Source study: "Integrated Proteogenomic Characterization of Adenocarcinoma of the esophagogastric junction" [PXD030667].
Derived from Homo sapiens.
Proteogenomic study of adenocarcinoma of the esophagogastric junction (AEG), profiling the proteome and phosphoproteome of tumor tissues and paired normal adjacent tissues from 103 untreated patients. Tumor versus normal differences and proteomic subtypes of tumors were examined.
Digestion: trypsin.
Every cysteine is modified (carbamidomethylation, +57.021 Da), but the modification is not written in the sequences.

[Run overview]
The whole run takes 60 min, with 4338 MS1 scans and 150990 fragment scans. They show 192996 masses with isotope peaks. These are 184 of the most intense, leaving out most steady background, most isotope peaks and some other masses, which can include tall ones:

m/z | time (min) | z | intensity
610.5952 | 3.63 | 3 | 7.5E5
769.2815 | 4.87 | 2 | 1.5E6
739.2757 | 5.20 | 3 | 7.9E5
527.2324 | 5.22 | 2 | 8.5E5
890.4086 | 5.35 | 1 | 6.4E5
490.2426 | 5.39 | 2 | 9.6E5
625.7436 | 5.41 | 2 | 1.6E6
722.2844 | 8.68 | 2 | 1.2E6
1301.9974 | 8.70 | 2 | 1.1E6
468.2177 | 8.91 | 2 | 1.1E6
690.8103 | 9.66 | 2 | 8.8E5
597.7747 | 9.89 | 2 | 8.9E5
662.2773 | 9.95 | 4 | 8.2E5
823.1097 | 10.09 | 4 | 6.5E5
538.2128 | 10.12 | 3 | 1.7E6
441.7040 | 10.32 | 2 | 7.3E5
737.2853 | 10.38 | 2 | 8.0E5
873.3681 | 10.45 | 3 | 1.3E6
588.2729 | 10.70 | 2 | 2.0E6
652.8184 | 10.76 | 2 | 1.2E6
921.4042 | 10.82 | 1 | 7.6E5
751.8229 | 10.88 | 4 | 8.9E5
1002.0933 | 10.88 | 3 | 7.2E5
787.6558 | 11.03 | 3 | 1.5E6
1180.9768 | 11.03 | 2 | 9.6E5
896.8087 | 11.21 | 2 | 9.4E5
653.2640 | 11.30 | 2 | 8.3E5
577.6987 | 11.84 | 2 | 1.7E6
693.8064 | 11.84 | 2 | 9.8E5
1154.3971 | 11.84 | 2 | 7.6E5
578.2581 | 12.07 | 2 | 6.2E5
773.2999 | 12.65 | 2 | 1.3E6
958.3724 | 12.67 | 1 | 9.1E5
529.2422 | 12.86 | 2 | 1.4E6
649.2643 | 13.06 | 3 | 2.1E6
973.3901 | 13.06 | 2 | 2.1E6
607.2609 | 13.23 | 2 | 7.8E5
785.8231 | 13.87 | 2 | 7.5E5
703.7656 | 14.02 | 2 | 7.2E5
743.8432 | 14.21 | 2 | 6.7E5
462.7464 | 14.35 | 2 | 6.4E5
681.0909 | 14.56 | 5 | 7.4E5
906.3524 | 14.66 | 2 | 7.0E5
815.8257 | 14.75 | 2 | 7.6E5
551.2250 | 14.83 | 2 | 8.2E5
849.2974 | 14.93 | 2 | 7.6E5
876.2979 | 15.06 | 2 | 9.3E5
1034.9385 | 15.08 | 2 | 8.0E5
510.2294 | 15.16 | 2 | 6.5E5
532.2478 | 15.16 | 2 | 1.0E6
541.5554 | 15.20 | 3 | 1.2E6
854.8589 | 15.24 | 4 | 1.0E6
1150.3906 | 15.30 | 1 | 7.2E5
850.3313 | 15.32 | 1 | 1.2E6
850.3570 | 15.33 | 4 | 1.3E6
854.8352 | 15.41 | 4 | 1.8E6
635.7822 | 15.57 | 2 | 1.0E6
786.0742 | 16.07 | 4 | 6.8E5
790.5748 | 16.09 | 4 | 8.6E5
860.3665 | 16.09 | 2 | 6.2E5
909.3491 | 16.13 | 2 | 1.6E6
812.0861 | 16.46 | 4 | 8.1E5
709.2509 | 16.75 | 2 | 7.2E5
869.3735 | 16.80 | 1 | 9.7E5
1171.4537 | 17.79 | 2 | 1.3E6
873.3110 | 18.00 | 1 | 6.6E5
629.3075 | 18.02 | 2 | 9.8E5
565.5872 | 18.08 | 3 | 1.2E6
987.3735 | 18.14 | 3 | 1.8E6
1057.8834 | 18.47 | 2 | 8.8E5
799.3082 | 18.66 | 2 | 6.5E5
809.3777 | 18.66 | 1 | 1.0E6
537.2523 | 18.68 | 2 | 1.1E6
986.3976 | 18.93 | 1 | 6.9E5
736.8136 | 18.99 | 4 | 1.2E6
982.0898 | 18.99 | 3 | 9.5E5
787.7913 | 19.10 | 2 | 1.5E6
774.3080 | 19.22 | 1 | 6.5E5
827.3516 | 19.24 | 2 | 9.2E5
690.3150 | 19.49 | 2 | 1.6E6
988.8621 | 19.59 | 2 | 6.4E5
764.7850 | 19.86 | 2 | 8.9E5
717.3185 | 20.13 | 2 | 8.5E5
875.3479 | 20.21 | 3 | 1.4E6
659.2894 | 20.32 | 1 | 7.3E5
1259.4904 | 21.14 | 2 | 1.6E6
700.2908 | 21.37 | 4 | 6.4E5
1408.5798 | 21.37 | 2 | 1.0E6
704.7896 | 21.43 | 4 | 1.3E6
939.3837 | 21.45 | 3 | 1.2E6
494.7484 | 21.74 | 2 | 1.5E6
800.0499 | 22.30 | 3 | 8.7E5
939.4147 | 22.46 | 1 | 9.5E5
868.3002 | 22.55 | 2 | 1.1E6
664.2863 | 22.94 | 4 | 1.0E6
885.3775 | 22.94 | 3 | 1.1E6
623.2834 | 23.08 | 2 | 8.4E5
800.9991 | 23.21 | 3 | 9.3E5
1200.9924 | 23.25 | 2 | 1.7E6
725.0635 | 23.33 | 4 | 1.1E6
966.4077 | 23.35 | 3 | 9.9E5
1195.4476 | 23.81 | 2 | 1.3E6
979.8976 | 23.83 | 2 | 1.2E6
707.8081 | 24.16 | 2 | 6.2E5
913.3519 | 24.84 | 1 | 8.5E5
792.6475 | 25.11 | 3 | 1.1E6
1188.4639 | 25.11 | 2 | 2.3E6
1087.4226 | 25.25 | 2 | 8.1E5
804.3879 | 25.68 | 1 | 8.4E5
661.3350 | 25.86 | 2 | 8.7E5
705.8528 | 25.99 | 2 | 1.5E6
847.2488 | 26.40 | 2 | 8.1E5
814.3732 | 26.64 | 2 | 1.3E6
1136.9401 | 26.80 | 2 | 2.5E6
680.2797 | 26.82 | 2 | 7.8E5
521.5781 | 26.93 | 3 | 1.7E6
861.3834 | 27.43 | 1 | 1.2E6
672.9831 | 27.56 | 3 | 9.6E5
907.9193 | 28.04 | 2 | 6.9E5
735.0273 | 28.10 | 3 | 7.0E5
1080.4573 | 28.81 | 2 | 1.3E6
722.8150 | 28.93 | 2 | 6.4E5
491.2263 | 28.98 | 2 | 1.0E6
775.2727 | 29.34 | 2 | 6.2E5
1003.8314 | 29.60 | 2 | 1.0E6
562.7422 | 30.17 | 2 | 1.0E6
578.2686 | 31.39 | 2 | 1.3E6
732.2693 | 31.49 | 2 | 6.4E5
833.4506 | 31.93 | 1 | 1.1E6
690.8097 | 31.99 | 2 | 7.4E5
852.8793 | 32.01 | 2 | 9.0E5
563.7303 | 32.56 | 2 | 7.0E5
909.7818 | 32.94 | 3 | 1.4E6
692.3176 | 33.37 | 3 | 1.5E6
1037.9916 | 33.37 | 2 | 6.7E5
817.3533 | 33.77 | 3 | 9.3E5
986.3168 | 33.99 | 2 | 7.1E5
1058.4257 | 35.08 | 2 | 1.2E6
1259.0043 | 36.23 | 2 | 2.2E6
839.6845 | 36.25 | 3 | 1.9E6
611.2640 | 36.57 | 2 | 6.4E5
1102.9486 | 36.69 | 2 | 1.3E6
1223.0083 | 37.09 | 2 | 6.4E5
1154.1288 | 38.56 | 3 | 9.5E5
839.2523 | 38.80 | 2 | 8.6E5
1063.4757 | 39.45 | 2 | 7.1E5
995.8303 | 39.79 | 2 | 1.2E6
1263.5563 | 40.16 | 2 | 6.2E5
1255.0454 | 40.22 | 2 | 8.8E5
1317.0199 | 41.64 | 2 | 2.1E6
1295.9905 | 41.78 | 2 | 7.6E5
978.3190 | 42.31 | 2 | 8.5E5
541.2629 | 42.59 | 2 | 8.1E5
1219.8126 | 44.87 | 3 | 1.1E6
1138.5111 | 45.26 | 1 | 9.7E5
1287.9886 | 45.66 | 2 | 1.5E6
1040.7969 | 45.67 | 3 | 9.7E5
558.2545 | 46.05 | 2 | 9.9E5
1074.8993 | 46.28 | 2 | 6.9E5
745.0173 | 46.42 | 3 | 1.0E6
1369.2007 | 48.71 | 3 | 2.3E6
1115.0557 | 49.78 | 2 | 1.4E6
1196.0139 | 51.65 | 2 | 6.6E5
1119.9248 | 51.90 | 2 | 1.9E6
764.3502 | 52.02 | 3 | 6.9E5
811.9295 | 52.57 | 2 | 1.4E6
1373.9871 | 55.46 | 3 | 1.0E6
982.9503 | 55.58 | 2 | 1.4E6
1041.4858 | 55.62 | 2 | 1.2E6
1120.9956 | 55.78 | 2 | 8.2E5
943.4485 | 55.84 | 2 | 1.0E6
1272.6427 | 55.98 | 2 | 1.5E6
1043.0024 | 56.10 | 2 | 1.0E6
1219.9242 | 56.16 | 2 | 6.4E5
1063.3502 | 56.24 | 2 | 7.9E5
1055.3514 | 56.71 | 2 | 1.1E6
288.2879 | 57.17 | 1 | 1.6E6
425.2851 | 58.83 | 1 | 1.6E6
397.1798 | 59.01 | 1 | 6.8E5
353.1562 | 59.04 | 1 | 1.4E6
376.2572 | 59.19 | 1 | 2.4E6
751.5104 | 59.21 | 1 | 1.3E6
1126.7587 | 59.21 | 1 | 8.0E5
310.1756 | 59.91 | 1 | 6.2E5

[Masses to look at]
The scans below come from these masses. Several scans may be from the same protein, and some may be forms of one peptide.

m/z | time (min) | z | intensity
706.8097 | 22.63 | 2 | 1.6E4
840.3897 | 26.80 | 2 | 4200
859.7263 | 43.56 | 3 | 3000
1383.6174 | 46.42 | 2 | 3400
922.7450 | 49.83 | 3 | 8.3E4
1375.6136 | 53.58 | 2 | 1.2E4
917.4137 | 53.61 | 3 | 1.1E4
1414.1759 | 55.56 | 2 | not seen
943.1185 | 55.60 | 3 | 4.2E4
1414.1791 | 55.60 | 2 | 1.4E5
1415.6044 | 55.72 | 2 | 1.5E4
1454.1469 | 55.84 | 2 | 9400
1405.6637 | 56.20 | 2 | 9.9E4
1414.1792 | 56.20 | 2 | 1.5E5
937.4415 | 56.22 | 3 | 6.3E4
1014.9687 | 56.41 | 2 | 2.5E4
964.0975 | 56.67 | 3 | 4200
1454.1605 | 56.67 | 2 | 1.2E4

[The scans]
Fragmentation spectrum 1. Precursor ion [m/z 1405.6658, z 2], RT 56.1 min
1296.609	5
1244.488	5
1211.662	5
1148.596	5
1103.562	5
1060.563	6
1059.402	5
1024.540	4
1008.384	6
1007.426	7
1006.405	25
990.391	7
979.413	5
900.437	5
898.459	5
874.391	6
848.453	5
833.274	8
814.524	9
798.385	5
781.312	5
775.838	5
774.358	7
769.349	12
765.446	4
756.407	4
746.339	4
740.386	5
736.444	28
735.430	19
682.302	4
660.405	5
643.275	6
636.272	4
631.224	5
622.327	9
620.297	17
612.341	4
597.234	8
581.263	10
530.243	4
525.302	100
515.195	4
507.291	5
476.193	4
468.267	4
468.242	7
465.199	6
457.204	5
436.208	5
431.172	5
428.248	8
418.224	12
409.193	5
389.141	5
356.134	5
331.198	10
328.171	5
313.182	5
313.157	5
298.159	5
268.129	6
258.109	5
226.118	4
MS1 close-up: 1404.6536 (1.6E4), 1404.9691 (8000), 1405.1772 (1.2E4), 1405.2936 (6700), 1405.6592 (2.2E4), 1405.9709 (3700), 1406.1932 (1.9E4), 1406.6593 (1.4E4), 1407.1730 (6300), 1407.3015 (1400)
Proposed peptide: (pyro)-QPSWDPSPVSST(ph)VPAPSPLSAAAVSPSK
Estimated confidence: 15%
Close rivals: (pyro)-QPSWDPSPVSS(ph)TVPAPSPLSAAAVSPSK (confidence 15%); (pyro)-QPSWDPSPVS(ph)STVPAPSPLSAAAVSPSK (confidence 10%); (pyro)-QPSWDPSPVSSTVPAPS(ph)PLSAAAVSPSK (confidence 5%)
The site of the modification is ambiguous.
From: Reticulon-4 (RTN4, Q9NQC3), if the peptide is right
Peak annotations for the first candidate: 268.129 a3, 313.182 y3-H2O, 331.198 y3, 418.224 y4, 597.234 b5, 781.312 b7, 1211.662 y13

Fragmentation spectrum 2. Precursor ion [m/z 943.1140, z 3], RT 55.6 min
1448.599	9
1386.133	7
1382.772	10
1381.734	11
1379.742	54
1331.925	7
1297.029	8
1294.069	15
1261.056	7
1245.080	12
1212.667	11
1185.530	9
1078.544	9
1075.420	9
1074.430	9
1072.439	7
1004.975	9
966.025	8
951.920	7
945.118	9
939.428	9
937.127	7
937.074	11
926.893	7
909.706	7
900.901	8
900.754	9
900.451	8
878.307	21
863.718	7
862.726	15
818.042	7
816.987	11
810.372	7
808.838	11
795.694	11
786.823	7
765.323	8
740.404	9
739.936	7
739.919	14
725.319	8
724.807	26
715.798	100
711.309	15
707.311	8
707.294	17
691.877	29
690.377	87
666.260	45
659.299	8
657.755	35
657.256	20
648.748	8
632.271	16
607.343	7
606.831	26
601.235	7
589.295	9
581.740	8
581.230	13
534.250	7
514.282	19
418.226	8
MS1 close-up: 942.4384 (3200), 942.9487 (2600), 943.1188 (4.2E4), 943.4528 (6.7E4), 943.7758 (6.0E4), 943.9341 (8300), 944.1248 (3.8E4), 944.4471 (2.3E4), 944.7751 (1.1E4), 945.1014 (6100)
Proposed peptide: QPSWDPS(ph)PVSSTVPAPSPLSAAAVSPSK
Estimated confidence: 80%
Close rivals: QPS(ph)WDPSPVSSTVPAPSPLSAAAVSPSK (confidence 5%)
The site of the modification is ambiguous.
From: Reticulon-4 (RTN4, Q9NQC3)
Peak annotations for the first candidate: 418.226 y4, 514.282 y11++, 690.377 y15++, 711.309 b6, 739.919 y16++, 878.307 b7, 937.127 precursor-H2O+++, 1074.430 b9, 1379.742 y15, 1448.599 b13

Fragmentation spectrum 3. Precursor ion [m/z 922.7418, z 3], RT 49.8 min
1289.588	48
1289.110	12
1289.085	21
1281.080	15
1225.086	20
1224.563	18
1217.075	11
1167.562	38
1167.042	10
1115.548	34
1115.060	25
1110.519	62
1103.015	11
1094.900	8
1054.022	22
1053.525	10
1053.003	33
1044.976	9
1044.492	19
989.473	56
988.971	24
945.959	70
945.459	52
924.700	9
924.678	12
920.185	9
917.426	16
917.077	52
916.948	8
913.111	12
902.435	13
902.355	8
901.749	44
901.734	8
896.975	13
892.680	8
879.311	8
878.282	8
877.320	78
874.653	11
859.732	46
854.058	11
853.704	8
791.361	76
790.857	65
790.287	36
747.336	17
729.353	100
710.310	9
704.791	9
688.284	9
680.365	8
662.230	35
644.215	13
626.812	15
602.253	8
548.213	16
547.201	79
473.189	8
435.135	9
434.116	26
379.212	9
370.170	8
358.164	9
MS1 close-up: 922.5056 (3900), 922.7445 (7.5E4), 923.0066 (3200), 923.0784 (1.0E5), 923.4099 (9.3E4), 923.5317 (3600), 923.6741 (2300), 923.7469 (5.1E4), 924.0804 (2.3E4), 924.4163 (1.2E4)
Proposed peptide: (ac)-M(ox)EDLDQSPLVSSSDS(ph)PPRPQPAFK
Estimated confidence: 70%
Close rivals: (ac)-M(ox)EDLDQSPLVSSS(ph)DSPPRPQPAFK (confidence 10%); (ac)-M(ox)EDLDQSPLVSS(ph)SDSPPRPQPAFK (confidence 10%)
The site of the modification is ambiguous.
From: Reticulon-4 (RTN4, Q9NQC3)
Peak annotations for the first candidate: 434.116 b3, 547.201 b4, 644.215 b5-H2O, 662.230 b5, 747.336 y13++, 790.287 b6, 790.857 y14++, 791.361 y14++ 13C, 859.732 y23+++, 877.320 b7, 917.077 precursor-NH3+++, 945.459 y17++, 945.959 y17++ 13C, 988.971 y18++, 989.473 y18++ 13C, 1044.492 y19-NH3++, 1053.003 y19++, 1110.519 y20++, 1167.042 y21++, 1224.563 y22++, 1289.085 y23++, 1289.588 y23++ 13C

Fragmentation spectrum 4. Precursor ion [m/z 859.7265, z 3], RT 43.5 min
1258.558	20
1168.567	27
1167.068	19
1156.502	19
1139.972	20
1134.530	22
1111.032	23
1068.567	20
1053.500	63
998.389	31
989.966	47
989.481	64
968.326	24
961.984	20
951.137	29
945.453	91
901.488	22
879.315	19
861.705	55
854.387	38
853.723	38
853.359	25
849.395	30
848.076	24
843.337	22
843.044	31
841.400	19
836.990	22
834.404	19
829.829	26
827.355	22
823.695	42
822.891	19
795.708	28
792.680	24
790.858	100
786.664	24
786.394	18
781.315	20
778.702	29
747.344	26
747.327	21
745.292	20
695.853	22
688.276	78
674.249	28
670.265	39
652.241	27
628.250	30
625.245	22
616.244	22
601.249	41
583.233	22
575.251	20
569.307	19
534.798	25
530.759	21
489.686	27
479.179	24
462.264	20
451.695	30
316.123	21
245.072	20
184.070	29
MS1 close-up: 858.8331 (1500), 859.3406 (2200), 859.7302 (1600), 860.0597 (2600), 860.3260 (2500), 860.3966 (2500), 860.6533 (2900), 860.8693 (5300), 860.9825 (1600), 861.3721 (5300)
Proposed peptide: EDLDQSPLVSSSDS(ph)PPRPQPAFK
Estimated confidence: 75%
Close rivals: EDLDQSPLVSSS(ph)DSPPRPQPAFK (confidence 10%); EDLDQSPLVSS(ph)SDSPPRPQPAFK (confidence 5%)
The site of the modification is ambiguous.
From: Reticulon-4 (RTN4, Q9NQC3)
Peak annotations for the first candidate: 245.072 b2, 462.264 y4, 583.233 b5-H2O, 601.249 b5, 670.265 b6-H2O, 688.276 b6, 747.344 y13++, 790.858 y14++, 853.723 precursor-H2O+++, 945.453 y17++, 1167.068 y21++, 1258.558 b12

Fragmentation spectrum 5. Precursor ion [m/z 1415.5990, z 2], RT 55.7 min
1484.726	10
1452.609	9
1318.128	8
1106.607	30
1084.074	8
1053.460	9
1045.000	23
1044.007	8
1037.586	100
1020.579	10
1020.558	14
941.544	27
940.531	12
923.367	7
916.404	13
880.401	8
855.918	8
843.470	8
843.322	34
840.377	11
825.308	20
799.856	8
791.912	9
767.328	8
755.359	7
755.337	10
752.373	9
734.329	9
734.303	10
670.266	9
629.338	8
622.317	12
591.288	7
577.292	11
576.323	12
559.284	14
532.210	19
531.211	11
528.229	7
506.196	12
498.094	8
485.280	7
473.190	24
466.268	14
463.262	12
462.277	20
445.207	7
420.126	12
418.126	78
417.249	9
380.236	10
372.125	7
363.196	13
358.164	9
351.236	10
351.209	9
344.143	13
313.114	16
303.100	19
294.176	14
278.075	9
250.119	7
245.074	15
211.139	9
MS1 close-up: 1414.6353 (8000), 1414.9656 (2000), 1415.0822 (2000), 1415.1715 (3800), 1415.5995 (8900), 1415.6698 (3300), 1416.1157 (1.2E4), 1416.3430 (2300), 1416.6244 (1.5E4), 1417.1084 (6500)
Proposed peptide: (ac)-MEDLDQS(ph)PLVSSSDS(ph)PPRPQPAFK
Estimated confidence: 50%
Close rivals: (ac)-MEDLDQSPLVSSS(ph)DS(ph)PPRPQPAFK (confidence 15%); (ac)-MEDLDQSPLVSS(ph)SDS(ph)PPRPQPAFK (confidence 15%); (ac)-MEDLDQSPLVS(ph)SSDS(ph)PPRPQPAFK (confidence 15%)
The site of the modification is ambiguous.
From: Reticulon-4 (RTN4, Q9NQC3)
Peak annotations for the first candidate: 245.074 int ED, 294.176 y2, 303.100 b2, 344.143 int DLD, 418.126 b3, 462.277 y4, 473.190 int EDLD, 506.196 int QS(ph)PL, 531.211 b4, 576.323 int PPRPQ, 840.377 y15++, 843.322 b7-H3PO4, 843.470 y7, 940.531 y8, 1020.558 y9-NH3, 1037.586 y9, 1044.007 y19-H3PO4++, 1053.460 b9-H3PO4, 1106.607 y10-H3PO4

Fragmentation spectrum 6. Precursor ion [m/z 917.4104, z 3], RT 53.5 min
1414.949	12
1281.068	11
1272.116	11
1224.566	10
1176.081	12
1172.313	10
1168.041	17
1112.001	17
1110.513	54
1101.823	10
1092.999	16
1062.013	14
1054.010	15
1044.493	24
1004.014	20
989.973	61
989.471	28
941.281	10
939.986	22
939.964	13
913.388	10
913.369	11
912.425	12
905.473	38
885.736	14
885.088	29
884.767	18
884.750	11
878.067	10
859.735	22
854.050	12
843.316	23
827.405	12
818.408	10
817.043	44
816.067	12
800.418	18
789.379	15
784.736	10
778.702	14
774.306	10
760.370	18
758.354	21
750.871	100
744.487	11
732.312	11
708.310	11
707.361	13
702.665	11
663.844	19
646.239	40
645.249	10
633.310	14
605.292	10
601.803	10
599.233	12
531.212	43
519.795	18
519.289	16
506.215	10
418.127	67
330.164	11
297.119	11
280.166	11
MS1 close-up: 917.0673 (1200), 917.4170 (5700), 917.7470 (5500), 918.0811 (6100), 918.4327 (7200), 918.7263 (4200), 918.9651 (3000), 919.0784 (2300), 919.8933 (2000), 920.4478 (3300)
Proposed peptide: (ac)-MEDLDQS(ph)PLVSSSDSPPRPQPAFK
Estimated confidence: 90%
Close rivals: none
From: Reticulon-4 (RTN4, Q9NQC3)
Peak annotations: 418.127 b3, 519.289 y9++, 519.795 y9++ 13C, 531.212 b4, 646.239 b5, 663.844 y12++, 707.361 y13++, 750.871 y14++, 774.306 b6, 800.418 y15++, 843.316 b7-H3PO4, 859.735 y23+++, 884.750 precursor-H3PO4+++, 885.088 precursor-H3PO4+++ 13C, 905.473 y17++, 939.986 y18-H3PO4++, 941.281 b7, 1004.014 y19-H3PO4++, 1044.493 y19-NH3++, 1110.513 y20++, 1224.566 y22++

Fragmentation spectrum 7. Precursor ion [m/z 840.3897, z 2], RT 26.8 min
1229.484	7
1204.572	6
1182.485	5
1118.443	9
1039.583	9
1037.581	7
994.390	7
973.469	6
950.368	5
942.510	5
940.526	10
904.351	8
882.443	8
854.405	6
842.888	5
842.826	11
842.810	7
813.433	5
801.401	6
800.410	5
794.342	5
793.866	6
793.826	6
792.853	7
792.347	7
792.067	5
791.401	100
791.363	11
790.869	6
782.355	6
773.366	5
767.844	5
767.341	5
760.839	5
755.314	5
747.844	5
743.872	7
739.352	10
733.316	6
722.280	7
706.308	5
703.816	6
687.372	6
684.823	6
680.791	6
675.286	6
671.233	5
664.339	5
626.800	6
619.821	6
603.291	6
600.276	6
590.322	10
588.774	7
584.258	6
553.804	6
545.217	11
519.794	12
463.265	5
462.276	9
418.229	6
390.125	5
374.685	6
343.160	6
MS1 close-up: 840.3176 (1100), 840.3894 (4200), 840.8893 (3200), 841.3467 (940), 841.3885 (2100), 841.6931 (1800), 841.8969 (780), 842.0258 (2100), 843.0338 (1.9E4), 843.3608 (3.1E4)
Proposed peptide: VSSSDS(ph)PPRPQPAFK
Estimated confidence: 98%
Close rivals: none
From: Reticulon-4 (RTN4, Q9NQC3)
Peak annotations: 343.160 b4-H2O, 462.276 y4, 545.217 b6-H3PO4, 553.804 y10-H3PO4++, 590.322 y5, 687.372 y6, 703.816 y12++, 767.341 b14++, 767.844 b14++ 13C, 782.355 y14-NH3++, 790.869 y14++, 791.401 precursor-H3PO4++, 940.526 y8, 1037.581 y9, 1204.572 y10

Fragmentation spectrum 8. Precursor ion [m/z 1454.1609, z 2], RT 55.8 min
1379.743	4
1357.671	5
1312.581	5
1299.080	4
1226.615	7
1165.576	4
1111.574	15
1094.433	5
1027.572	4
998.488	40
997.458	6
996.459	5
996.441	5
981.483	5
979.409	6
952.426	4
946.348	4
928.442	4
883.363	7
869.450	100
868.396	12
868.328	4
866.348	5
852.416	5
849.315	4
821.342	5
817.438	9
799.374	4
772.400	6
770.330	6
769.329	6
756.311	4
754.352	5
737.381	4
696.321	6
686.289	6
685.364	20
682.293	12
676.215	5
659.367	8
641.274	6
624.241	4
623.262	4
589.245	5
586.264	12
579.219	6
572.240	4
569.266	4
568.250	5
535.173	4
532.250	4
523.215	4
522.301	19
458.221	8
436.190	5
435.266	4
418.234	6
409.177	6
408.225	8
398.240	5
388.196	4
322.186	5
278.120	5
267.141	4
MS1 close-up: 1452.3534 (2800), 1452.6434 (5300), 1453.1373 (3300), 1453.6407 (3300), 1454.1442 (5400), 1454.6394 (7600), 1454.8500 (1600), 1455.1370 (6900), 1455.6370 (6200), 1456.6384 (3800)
Proposed peptide: QPS(ph)WDPSPVSST(ph)VPAPSPLSAAAVSPSK
Estimated confidence: 15%
Close rivals: QPS(ph)WDPSPVSSTVPAPS(ph)PLSAAAVSPSK (confidence 15%); QPS(ph)WDPSPVSS(ph)TVPAPSPLSAAAVSPSK (confidence 5%)
The site of the modification is ambiguous.
From: Reticulon-4 (RTN4, Q9NQC3), if the peptide is right
Peak annotations for the first candidate: 418.234 y4, 659.367 y7, 676.215 b5-H2O, 817.438 y9, 1027.572 y11, 1379.743 y15

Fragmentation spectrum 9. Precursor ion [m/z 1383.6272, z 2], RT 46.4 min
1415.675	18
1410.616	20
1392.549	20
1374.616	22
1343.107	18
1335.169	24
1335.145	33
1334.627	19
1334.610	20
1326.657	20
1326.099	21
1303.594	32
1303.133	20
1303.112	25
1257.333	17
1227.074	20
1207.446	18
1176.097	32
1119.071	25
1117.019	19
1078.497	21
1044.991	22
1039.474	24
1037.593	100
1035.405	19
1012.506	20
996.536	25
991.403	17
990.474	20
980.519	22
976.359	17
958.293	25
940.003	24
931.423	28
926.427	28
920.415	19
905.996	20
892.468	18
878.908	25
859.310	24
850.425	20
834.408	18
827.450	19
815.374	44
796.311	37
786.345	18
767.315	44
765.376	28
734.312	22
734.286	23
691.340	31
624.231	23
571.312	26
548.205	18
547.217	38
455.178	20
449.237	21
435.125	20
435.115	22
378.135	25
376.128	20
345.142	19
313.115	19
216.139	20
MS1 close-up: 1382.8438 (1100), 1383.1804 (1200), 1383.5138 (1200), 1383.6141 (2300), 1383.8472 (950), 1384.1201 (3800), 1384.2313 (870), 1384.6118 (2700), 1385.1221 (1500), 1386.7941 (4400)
Proposed peptide: (ac)-M(ox)EDLDQSPLVSSSDS(ph)PPRPQPAFK
Estimated confidence: 40%
Close rivals: (ac)-M(ox)EDLDQS(ph)PLVSSSDSPPRPQPAFK (confidence 5%); (ac)-M(ox)EDLDQSPLVSSS(ph)DSPPRPQPAFK (confidence 5%)
The site of the modification is ambiguous.
From: Reticulon-4 (RTN4, Q9NQC3), if the peptide is right
Peak annotations for the first candidate: 547.217 b4, 859.310 b7-H2O, 940.003 y18-H3PO4++, 1037.593 y9, 1334.627 precursor-H3PO4++, 1374.616 precursor-H2O++

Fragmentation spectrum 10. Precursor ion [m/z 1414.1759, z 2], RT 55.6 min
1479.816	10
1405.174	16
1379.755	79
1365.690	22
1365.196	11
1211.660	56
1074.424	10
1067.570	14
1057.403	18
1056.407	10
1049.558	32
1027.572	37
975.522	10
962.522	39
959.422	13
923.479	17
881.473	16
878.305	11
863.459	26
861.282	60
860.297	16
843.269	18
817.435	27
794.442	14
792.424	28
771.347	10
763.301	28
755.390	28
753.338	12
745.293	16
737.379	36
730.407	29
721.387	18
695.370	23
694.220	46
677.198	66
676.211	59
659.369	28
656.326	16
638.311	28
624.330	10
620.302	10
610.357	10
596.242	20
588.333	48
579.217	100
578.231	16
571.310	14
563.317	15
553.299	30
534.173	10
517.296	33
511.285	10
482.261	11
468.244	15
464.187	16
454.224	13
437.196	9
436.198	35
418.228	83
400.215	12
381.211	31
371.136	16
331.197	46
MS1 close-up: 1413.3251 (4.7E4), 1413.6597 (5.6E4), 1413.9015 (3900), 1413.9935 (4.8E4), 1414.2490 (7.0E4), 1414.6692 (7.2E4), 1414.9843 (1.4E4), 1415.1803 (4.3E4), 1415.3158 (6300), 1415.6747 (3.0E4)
Proposed peptide: QPS(ph)WDPSPVSSTVPAPSPLSAAAVSPSK
Estimated confidence: 90%
Close rivals: none
From: Reticulon-4 (RTN4, Q9NQC3)
Peak annotations: 331.197 y3, 381.211 int PSPV, 400.215 y4-H2O, 418.228 y4, 468.244 int PSPVS, 482.261 int PSPLS, 511.285 int PLSAAA, 517.296 y5, 553.299 int PSPLSA, 563.317 int PAPSPL, 571.310 y6-NH3, 588.333 y6, 596.242 b5-H3PO4, 659.369 y7, 676.211 b5-H2O, 677.198 b5-NH3, 694.220 b5, 730.407 y8, 817.435 y9, 860.297 b7-H2O, 861.282 b7-NH3, 878.305 b7, 975.522 y21++, 1027.572 y11, 1056.407 b9-H2O, 1057.403 b9-NH3, 1067.570 y23++, 1074.424 b9, 1211.660 y13, 1365.196 precursor-H3PO4++, 1365.690 precursor-H3PO4++ 13C, 1379.755 y15, 1405.174 precursor-H2O++

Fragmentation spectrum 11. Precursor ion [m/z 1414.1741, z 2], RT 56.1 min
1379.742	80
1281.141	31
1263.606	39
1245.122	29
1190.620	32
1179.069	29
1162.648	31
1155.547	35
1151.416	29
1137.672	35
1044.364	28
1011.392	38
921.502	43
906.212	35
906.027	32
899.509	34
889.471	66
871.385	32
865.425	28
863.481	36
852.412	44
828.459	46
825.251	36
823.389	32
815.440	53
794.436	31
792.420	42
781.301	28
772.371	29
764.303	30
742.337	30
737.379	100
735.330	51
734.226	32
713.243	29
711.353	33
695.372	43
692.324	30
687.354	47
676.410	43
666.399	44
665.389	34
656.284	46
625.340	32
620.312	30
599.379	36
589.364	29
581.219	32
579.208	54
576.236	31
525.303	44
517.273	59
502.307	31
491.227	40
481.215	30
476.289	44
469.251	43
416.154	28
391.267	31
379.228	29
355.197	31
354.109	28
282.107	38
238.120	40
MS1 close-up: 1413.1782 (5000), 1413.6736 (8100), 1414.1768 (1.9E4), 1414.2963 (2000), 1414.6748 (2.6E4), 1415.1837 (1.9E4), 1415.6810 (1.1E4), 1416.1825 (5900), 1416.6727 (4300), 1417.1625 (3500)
Proposed peptide: QPSWDPSPVSSTVPAPSPLSAAAVS(ph)PSK
Estimated confidence: 45%
Close rivals: S(ph)YSNSHEYKQAVHELVRCVALTR (confidence 15%)
From: Reticulon-4 (RTN4, Q9NQC3), if the peptide is right
Peak annotations for the first candidate: 481.215 b4-H2O, 781.301 b7-NH3, 865.425 y18-NH3++

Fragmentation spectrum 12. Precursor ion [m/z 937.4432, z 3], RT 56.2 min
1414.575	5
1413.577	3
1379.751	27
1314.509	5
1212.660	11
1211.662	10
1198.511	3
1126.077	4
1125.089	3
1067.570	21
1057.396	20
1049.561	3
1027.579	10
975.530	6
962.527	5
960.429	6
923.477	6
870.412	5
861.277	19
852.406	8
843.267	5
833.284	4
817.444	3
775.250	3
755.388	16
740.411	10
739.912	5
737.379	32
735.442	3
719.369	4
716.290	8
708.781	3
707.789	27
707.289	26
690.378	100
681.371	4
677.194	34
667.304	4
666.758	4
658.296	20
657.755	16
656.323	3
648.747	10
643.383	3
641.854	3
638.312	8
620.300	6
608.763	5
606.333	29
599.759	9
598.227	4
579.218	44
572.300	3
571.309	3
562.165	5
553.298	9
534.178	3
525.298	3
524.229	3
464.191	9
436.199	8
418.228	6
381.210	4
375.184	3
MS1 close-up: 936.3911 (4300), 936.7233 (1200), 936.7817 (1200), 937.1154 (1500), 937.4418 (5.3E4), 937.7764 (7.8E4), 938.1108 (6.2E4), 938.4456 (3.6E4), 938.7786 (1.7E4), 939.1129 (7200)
Relative to scan 10, the neutral mass is about 17.03 Da lighter. Shared peaks include scan 10's y4, y9, y11, y13, y15, y21++ and y23++. Moved by the same mass: scan 10's b5 to 677.194, b7 to 861.277, b9 to 1057.396.
Proposed peptide: (pyro)-QPS(ph)WDPSPVSSTVPAPSPLSAAAVSPSK
Estimated confidence: 90%
Close rivals: none
From: Reticulon-4 (RTN4, Q9NQC3)
Peak annotations: 375.184 int VSST, 381.210 int PSPV, 418.228 y4, 464.191 b4-H3PO4, 553.298 int PSPLSA, 562.165 b4, 571.309 y6-NH3, 579.218 b5-H3PO4, 606.333 y13++, 641.854 y14++, 677.194 b5, 681.371 y15-H2O++, 690.378 y15++, 739.912 y16++, 817.444 y9, 833.284 a7, 843.267 b7-H2O, 861.277 b7, 975.530 y21++, 1027.579 y11, 1057.396 b9, 1067.570 y23++, 1125.089 y24++, 1211.662 y13, 1212.660 y13 13C, 1314.509 b12-H2O, 1379.751 y15, 1413.577 b13-H2O

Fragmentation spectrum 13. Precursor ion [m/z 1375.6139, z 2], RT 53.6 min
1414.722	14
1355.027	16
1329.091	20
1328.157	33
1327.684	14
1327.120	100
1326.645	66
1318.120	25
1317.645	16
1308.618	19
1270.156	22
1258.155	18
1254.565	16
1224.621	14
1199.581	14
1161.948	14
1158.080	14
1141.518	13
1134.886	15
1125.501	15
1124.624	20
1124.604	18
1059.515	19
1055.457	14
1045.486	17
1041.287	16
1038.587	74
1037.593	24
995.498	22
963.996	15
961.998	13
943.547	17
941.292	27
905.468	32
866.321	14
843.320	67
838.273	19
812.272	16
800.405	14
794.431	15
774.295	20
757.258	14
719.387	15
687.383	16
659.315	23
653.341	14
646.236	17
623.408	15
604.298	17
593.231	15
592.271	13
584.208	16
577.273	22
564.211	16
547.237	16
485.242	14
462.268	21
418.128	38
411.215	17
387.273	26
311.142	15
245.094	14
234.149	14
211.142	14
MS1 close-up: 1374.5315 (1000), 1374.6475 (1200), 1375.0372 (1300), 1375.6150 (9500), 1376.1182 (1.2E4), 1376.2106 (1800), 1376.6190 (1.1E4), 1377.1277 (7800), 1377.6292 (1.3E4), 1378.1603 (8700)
The same neutral mass as scan 6, at another charge and at about the same time. The peaks in common include that scan's b3, b5, b6, b7, y15++ and y17++.
Proposed peptide: (ac)-MEDLDQS(ph)PLVSSSDSPPRPQPAFK
Estimated confidence: 85%
Close rivals: none
From: Reticulon-4 (RTN4, Q9NQC3)
Peak annotations: 418.128 b3, 462.268 y4, 646.236 b5, 687.383 y6, 757.258 b6-NH3, 774.295 b6, 800.405 y15++, 843.320 b7-H3PO4, 905.468 y17++, 941.292 b7, 1037.593 y9, 1124.624 y10, 1326.645 precursor-H3PO4++

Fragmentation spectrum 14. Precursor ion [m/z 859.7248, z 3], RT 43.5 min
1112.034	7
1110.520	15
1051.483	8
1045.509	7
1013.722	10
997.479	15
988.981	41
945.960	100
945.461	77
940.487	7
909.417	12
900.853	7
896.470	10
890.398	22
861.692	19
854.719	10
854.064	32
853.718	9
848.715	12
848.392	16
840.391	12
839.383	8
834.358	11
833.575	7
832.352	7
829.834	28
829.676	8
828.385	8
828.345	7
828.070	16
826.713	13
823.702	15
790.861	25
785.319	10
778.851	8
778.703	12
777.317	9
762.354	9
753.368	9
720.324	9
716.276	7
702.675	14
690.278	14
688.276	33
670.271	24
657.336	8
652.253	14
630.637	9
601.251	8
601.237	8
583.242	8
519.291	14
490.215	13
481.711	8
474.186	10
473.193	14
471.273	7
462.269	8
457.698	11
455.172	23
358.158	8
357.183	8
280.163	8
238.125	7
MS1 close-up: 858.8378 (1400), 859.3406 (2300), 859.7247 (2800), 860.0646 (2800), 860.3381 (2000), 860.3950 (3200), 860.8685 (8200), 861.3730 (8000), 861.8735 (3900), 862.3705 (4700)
Relative to scan 6, the neutral mass is about 173.06 Da lighter. The peaks in common include scan 6's y9++ and y20++. Moved by the same mass: that scan's b4 to 358.158 (b3 here), b5 to 473.193 (b4 here), b6 to 601.251 (b5 here).
Proposed peptide: EDLDQSPLVSSSDS(ph)PPRPQPAFK
Estimated confidence: 70%
Close rivals: EDLDQSPLVSSS(ph)DSPPRPQPAFK (confidence 10%); EDLDQSPLVSS(ph)SDSPPRPQPAFK (confidence 5%); EDLDQSPLVS(ph)SSDSPPRPQPAFK (confidence 5%)
The site of the modification is ambiguous.
From: Reticulon-4 (RTN4, Q9NQC3)
Peak annotations for the first candidate: 358.158 b3, 455.172 b4-H2O, 462.269 y4, 473.193 b4, 519.291 y9++, 583.242 b5-H2O, 601.251 b5, 670.271 b6-H2O, 688.276 b6, 785.319 b7, 790.861 y14++, 840.391 y15++, 853.718 precursor-H2O+++, 854.064 precursor-NH3+++, 896.470 y17-H3PO4++, 945.461 y17++, 945.960 y17++ 13C, 988.981 y18++, 997.479 b9, 1110.520 y20++

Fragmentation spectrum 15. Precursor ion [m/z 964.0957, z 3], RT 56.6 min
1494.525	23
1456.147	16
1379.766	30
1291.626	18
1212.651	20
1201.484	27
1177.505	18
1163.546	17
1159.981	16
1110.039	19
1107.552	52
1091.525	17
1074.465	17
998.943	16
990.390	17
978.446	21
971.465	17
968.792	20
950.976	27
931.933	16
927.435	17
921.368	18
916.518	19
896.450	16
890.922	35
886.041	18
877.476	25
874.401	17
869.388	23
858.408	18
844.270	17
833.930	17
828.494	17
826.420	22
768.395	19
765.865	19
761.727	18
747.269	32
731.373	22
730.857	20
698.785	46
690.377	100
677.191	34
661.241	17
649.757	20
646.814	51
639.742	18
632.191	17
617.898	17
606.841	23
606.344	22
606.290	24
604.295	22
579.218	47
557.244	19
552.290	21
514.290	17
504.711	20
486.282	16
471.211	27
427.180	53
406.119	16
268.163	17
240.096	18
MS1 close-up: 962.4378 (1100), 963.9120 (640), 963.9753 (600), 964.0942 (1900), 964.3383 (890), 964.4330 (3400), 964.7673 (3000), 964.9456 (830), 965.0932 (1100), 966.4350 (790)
Proposed peptide: (pyro)-QPS(ph)WDPS(ph)PVSSTVPAPSPLSAAAVSPSK
Estimated confidence: 30%
Close rivals: (pyro)-QPS(ph)WDPSPVS(ph)STVPAPSPLSAAAVSPSK (confidence 10%); (pyro)-QPS(ph)WDPSPVSS(ph)TVPAPSPLSAAAVSPSK (confidence 10%)
The site of the modification is ambiguous.
From: Reticulon-4 (RTN4, Q9NQC3), if the peptide is right
Peak annotations for the first candidate: 268.163 int VPA, 514.290 y11++, 579.218 b5-H3PO4, 606.344 y13++, 606.841 y13++ 13C, 677.191 b5, 690.377 y15++, 877.476 y19++, 1107.552 y23++, 1379.766 y15, 1494.525 b13-NH3

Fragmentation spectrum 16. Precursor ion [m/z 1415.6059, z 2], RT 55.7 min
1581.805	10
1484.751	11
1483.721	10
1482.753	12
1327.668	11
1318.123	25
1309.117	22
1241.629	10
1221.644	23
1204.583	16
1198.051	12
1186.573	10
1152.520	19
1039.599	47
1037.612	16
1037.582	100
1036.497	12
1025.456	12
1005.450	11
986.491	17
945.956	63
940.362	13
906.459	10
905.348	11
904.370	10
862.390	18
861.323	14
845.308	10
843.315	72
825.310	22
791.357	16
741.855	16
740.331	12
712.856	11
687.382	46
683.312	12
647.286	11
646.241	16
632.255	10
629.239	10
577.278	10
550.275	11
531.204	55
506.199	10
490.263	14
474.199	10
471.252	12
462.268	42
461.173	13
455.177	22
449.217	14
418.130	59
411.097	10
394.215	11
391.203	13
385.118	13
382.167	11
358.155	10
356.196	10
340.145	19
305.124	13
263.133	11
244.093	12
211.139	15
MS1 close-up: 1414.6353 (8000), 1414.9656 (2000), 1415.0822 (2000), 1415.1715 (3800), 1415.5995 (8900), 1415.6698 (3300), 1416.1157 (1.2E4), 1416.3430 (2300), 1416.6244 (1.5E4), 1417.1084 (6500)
Proposed peptide: (ac)-MEDLDQSPLVSSS(ph)DS(ph)PPRPQPAFK
Estimated confidence: 30%
Close rivals: (ac)-MEDLDQS(ph)PLVSSSDS(ph)PPRPQPAFK (confidence 25%); (ac)-MEDLDQSPLVS(ph)SSDS(ph)PPRPQPAFK (confidence 20%); (ac)-MEDLDQSPLVSS(ph)SDS(ph)PPRPQPAFK (confidence 15%)
The site of the modification is ambiguous.
From: Reticulon-4 (RTN4, Q9NQC3)
Peak annotations for the first candidate: 244.093 int DQ, 418.130 b3, 462.268 y4, 531.204 b4, 646.241 b5, 687.382 y6, 843.315 b7-H2O, 861.323 b7, 940.362 b8-H2O, 1037.582 y9, 1152.520 b10-H2O, 1186.573 y10-H2O, 1198.051 y21-H2O++, 1204.583 y10, 1221.644 y11-H3PO4

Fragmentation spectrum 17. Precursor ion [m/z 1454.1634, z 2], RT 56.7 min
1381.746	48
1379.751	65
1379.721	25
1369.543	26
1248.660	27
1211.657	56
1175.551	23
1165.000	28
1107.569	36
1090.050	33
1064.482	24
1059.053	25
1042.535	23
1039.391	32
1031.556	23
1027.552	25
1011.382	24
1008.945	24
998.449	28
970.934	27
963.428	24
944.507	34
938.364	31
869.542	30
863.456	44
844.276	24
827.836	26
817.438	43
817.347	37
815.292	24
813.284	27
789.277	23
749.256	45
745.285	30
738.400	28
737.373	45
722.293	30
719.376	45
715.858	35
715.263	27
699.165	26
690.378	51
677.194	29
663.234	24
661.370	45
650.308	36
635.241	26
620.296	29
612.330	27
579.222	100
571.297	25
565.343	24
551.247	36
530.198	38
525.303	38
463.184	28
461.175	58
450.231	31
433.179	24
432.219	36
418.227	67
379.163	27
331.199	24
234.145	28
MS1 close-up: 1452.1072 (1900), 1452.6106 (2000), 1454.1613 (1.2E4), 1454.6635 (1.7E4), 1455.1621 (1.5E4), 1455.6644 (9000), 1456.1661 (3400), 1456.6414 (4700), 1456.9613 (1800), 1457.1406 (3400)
Proposed peptide: QPS(ph)WDPS(ph)PVSSTVPAPSPLSAAAVSPSK
Estimated confidence: 25%
Close rivals: QPS(ph)WDPSPVSS(ph)TVPAPSPLSAAAVSPSK (confidence 20%); QPS(ph)WDPSPVS(ph)STVPAPSPLSAAAVSPSK (confidence 10%); QPSWDPS(ph)PVSS(ph)TVPAPSPLSAAAVSPSK (confidence 10%)
The site of the modification is ambiguous.
From: Reticulon-4 (RTN4, Q9NQC3), if the peptide is right
Peak annotations for the first candidate: 234.145 y2, 331.199 y3, 418.227 y4, 677.194 b5-NH3, 690.378 y15++, 817.438 y9, 1107.569 y23++, 1211.657 y13, 1379.751 y15

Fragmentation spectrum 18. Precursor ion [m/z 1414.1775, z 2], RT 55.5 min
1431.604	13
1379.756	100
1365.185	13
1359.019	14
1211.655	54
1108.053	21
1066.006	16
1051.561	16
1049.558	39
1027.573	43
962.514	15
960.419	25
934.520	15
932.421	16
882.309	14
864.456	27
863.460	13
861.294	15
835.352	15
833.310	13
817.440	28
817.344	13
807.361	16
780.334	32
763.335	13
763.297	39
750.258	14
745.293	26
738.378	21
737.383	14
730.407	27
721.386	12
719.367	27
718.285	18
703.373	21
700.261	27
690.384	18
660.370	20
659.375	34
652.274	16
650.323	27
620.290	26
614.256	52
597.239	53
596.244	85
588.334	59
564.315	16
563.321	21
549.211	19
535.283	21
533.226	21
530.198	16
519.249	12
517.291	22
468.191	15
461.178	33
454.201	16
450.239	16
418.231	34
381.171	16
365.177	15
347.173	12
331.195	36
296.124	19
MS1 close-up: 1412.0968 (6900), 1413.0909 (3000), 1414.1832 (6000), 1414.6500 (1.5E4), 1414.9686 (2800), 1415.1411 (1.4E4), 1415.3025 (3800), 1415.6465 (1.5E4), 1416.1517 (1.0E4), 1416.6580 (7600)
Proposed peptide: QPSWDPS(ph)PVSSTVPAPSPLSAAAVSPSK
Estimated confidence: 30%
Close rivals: QPSWDPSPVSS(ph)TVPAPSPLSAAAVSPSK (confidence 20%); QPSWDPSPVSST(ph)VPAPSPLSAAAVSPSK (confidence 20%); QPSWDPSPVS(ph)STVPAPSPLSAAAVSPSK (confidence 20%)
The site of the modification is ambiguous.
From: Reticulon-4 (RTN4, Q9NQC3)
Peak annotations for the first candidate: 296.124 b3-NH3, 331.195 y3, 418.231 y4, 461.178 int PS(ph)PV, 517.291 y5, 563.321 int PAPSPL, 588.334 y6, 596.244 b5-H2O, 597.239 b5-NH3, 614.256 b5, 659.375 y7, 690.384 y15++, 730.407 y8, 780.334 b7-H3PO4, 817.440 y9, 861.294 b7-NH3, 1027.573 y11, 1211.655 y13, 1365.185 precursor-H3PO4++, 1379.756 y15, 1431.604 b13-NH3

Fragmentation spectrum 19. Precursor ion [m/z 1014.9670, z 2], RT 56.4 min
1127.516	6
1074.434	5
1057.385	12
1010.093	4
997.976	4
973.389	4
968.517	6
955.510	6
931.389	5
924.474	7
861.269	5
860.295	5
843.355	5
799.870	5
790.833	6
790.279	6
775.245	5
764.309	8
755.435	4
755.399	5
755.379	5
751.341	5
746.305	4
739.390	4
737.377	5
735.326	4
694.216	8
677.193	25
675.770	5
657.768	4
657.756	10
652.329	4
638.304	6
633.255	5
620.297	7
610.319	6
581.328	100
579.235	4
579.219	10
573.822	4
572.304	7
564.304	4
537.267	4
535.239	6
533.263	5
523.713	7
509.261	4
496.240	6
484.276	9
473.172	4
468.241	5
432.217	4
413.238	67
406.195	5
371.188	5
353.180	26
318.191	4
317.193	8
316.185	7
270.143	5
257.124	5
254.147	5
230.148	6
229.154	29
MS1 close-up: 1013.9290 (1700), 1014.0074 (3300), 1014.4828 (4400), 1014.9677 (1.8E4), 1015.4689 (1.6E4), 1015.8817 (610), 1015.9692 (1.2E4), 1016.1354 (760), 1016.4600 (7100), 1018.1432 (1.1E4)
Against scan 10, the neutral mass is about 798.42 Da lighter. The peaks in common include scan 10's b5 and b9. Moved by the same mass: scan 10's y11 to 229.154 (y2 here), y13 to 413.238 (y4 here), y15 to 581.328 (y6 here).
Proposed peptide: QPS(ph)WDPSPVSSTVPAPSPL
Estimated confidence: 85%
Close rivals: none
From: Reticulon-4 (RTN4, Q9NQC3)
Peak annotations: 229.154 y2, 316.185 y3, 353.180 int PAPS, 413.238 y4, 468.241 int PSPVS, 484.276 y5, 581.328 y6, 677.193 b5-NH3, 694.216 b5, 860.295 b7-H2O, 861.269 b7-NH3, 955.510 y10, 1057.385 b9-NH3, 1074.434 b9

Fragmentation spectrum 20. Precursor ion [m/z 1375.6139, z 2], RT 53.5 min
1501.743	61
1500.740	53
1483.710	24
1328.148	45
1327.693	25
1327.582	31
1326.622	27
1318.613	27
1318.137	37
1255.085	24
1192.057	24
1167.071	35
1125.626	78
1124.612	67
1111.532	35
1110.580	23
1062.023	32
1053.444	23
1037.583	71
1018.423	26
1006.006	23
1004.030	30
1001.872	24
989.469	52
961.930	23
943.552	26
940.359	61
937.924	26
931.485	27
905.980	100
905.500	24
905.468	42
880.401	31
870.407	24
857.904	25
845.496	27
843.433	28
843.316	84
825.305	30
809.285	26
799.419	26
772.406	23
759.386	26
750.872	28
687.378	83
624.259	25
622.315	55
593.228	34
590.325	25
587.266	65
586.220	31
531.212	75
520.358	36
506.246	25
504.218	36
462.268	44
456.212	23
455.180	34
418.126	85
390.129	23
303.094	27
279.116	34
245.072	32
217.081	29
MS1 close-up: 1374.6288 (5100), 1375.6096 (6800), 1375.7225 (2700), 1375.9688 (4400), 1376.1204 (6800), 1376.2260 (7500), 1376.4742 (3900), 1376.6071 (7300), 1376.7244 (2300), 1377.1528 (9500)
Same precursor as scan 13 and at about the same time. The peaks in common include scan 13's b3, y4, y6, y9, y10 and y17++.
Proposed peptide: (ac)-MEDLDQS(ph)PLVSSSDSPPRPQPAFK
Estimated confidence: 99%
Close rivals: none
From: Reticulon-4 (RTN4, Q9NQC3)
Peak annotations: 303.094 b2, 390.129 a3, 418.126 b3, 462.268 y4, 531.212 b4, 590.325 y5, 687.378 y6, 750.872 y14++, 843.316 b7-H3PO4, 905.468 y17++, 940.359 b8-H3PO4, 1037.583 y9, 1053.444 b9-H3PO4, 1124.612 y10, 1167.071 y21++, 1326.622 precursor-H3PO4++, 1483.710 y14-NH3, 1500.740 y14, 1501.743 y14 13C

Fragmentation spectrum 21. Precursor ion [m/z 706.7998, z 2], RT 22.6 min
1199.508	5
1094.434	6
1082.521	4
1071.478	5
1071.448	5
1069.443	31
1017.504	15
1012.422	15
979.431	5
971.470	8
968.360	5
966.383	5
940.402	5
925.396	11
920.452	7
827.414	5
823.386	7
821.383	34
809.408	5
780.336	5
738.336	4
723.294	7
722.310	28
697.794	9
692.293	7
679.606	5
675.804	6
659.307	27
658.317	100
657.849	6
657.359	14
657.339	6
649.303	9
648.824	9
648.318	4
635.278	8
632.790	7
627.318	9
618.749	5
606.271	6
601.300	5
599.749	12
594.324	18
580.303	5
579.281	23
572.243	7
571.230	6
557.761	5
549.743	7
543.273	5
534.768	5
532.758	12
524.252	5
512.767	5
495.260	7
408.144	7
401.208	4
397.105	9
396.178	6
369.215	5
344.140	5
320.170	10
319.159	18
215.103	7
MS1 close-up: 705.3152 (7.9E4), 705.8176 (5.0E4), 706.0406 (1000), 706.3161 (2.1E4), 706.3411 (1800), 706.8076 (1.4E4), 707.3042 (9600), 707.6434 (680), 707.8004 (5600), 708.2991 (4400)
Proposed peptide: DVEGSTS(ph)PQIGDK
Estimated confidence: 80%
Close rivals: DVEGST(ph)SPQIGDK (confidence 15%)
The site of the modification is ambiguous.
From: Cold shock domain-containing protein E1 (CSDE1, O75534)
Peak annotations for the first candidate: 215.103 b2, 319.159 y3, 320.170 y6-H2O++, 344.140 b3, 543.273 y5-NH3, 571.230 b6-H2O, 599.749 y11++, 657.359 y6, 697.794 precursor-H2O++, 827.414 y8-H3PO4, 925.396 y8, 971.470 y10-H3PO4, 1012.422 y9, 1069.443 y10, 1094.434 b10

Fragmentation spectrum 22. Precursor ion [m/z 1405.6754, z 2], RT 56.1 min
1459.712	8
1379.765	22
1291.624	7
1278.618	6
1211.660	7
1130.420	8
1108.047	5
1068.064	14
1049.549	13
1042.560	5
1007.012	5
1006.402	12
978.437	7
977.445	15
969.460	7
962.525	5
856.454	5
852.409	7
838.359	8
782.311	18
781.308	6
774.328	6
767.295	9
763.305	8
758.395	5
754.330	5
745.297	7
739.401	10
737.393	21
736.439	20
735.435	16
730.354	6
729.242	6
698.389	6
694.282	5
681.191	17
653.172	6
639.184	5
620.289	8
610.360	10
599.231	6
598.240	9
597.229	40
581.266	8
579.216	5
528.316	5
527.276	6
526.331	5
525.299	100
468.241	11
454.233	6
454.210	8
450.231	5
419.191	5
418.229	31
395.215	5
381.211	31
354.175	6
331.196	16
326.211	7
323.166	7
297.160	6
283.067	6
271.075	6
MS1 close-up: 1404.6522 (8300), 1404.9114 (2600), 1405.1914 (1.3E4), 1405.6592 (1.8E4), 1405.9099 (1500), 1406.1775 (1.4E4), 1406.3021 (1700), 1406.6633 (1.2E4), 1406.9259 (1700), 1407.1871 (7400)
Proposed peptide: (pyro)-QPSWDPSPVSSTVPAPSPLS(ph)AAAVSPSK
Estimated confidence: 20%
Close rivals: (pyro)-QPSWDPSPVSSTVPAPS(ph)PLSAAAVSPSK (confidence 20%); (pyro)-QPSWDPSPVSS(ph)TVPAPSPLSAAAVSPSK (confidence 15%); (pyro)-QPSWDPSPVSST(ph)VPAPSPLSAAAVSPSK (confidence 15%)
The site of the modification is ambiguous.
From: Reticulon-4 (RTN4, Q9NQC3), if the peptide is right
Peak annotations for the first candidate: 331.196 y3, 381.211 int PSPV, 418.229 y4, 450.231 int PAPSP, 468.241 int PSPVS, 579.216 b5-H2O, 597.229 b5, 694.282 b6, 730.354 y15++, 763.305 b7-H2O, 781.308 b7, 977.445 b9, 1007.012 y21-NH3++, 1291.624 y13, 1459.712 y15

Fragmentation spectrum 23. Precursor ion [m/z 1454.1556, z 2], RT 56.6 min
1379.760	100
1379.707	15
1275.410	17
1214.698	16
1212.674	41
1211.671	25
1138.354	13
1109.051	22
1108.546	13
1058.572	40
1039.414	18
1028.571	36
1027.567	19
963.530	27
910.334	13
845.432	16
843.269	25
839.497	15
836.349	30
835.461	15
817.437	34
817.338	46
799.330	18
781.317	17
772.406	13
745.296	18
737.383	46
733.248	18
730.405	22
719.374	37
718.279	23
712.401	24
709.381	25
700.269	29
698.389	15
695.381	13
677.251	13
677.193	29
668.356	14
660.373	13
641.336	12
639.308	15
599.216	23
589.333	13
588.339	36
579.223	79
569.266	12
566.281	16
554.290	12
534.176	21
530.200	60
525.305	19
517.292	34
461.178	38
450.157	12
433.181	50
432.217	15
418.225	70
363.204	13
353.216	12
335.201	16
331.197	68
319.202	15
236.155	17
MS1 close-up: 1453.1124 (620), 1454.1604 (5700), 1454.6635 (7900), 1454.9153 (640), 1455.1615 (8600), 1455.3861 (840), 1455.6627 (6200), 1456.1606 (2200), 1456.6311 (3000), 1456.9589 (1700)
Proposed peptide: QPS(ph)WDPS(ph)PVSSTVPAPSPLSAAAVSPSK
Estimated confidence: 30%
Close rivals: QPS(ph)WDPSPVSS(ph)TVPAPSPLSAAAVSPSK (confidence 15%); QPS(ph)WDPSPVSST(ph)VPAPSPLSAAAVSPSK (confidence 15%); QPS(ph)WDPSPVS(ph)STVPAPSPLSAAAVSPSK (confidence 10%)
The site of the modification is ambiguous.
From: Reticulon-4 (RTN4, Q9NQC3), if the peptide is right
Peak annotations for the first candidate: 331.197 y3, 418.225 y4, 461.178 int PS(ph)PV, 517.292 y5, 588.339 y6, 677.193 b5-NH3, 712.401 y8-H2O, 730.405 y8, 817.437 y9, 1027.567 y11, 1058.572 y23-H3PO4++, 1211.671 y13, 1379.760 y15

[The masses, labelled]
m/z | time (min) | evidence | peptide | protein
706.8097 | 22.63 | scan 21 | DVEGSTS(ph)PQIGDK (site uncertain) | CSDE1
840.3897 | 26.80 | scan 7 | VSSSDS(ph)PPRPQPAFK | RTN4
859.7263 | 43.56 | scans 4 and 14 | EDLDQSPLVSSSDS(ph)PPRPQPAFK (site uncertain) | RTN4
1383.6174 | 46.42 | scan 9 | (ac)-M(ox)EDLDQSPLVSSSDS(ph)PPRPQPAFK (only a guess) | RTN4, if the peptide is right
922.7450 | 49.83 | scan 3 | (ac)-M(ox)EDLDQSPLVSSSDS(ph)PPRPQPAFK (site uncertain) | RTN4
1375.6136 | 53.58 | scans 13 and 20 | (ac)-MEDLDQS(ph)PLVSSSDSPPRPQPAFK | RTN4
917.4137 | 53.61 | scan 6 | (ac)-MEDLDQS(ph)PLVSSSDSPPRPQPAFK | RTN4
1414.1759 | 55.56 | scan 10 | QPS(ph)WDPSPVSSTVPAPSPLSAAAVSPSK | RTN4
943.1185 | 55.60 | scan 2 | QPSWDPS(ph)PVSSTVPAPSPLSAAAVSPSK (site uncertain) | RTN4
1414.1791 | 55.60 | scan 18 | QPSWDPS(ph)PVSSTVPAPSPLSAAAVSPSK (site uncertain) | RTN4
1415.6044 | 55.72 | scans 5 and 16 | (ac)-MEDLDQS(ph)PLVSSSDS(ph)PPRPQPAFK (site uncertain) | RTN4
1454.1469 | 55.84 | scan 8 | QPS(ph)WDPSPVSST(ph)VPAPSPLSAAAVSPSK (only a guess) | RTN4, if the peptide is right
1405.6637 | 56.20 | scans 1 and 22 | (pyro)-QPSWDPSPVSSTVPAPSPLS(ph)AAAVSPSK (only a guess) | RTN4, if the peptide is right
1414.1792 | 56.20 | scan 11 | QPSWDPSPVSSTVPAPSPLSAAAVS(ph)PSK (only a guess) | RTN4, if the peptide is right
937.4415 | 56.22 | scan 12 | (pyro)-QPS(ph)WDPSPVSSTVPAPSPLSAAAVSPSK | RTN4
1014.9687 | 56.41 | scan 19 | QPS(ph)WDPSPVSSTVPAPSPL | RTN4
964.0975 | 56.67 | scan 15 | (pyro)-QPS(ph)WDPS(ph)PVSSTVPAPSPLSAAAVSPSK (only a guess) | RTN4, if the peptide is right
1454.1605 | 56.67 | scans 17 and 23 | QPS(ph)WDPS(ph)PVSSTVPAPSPLSAAAVSPSK (only a guess) | RTN4, if the peptide is right

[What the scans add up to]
- Scans 2, 3, 4, 5, 6, 7, 10, 12, 13, 14, 16, 18, 19 and 20: 5 peptides of Reticulon-4 (RTN4, Q9NQC3). These scans cover residues 1-24 and 105-132 of its 1192 residues. Scans 1, 8, 9, 11, 15, 17, 22 and 23 may belong here too.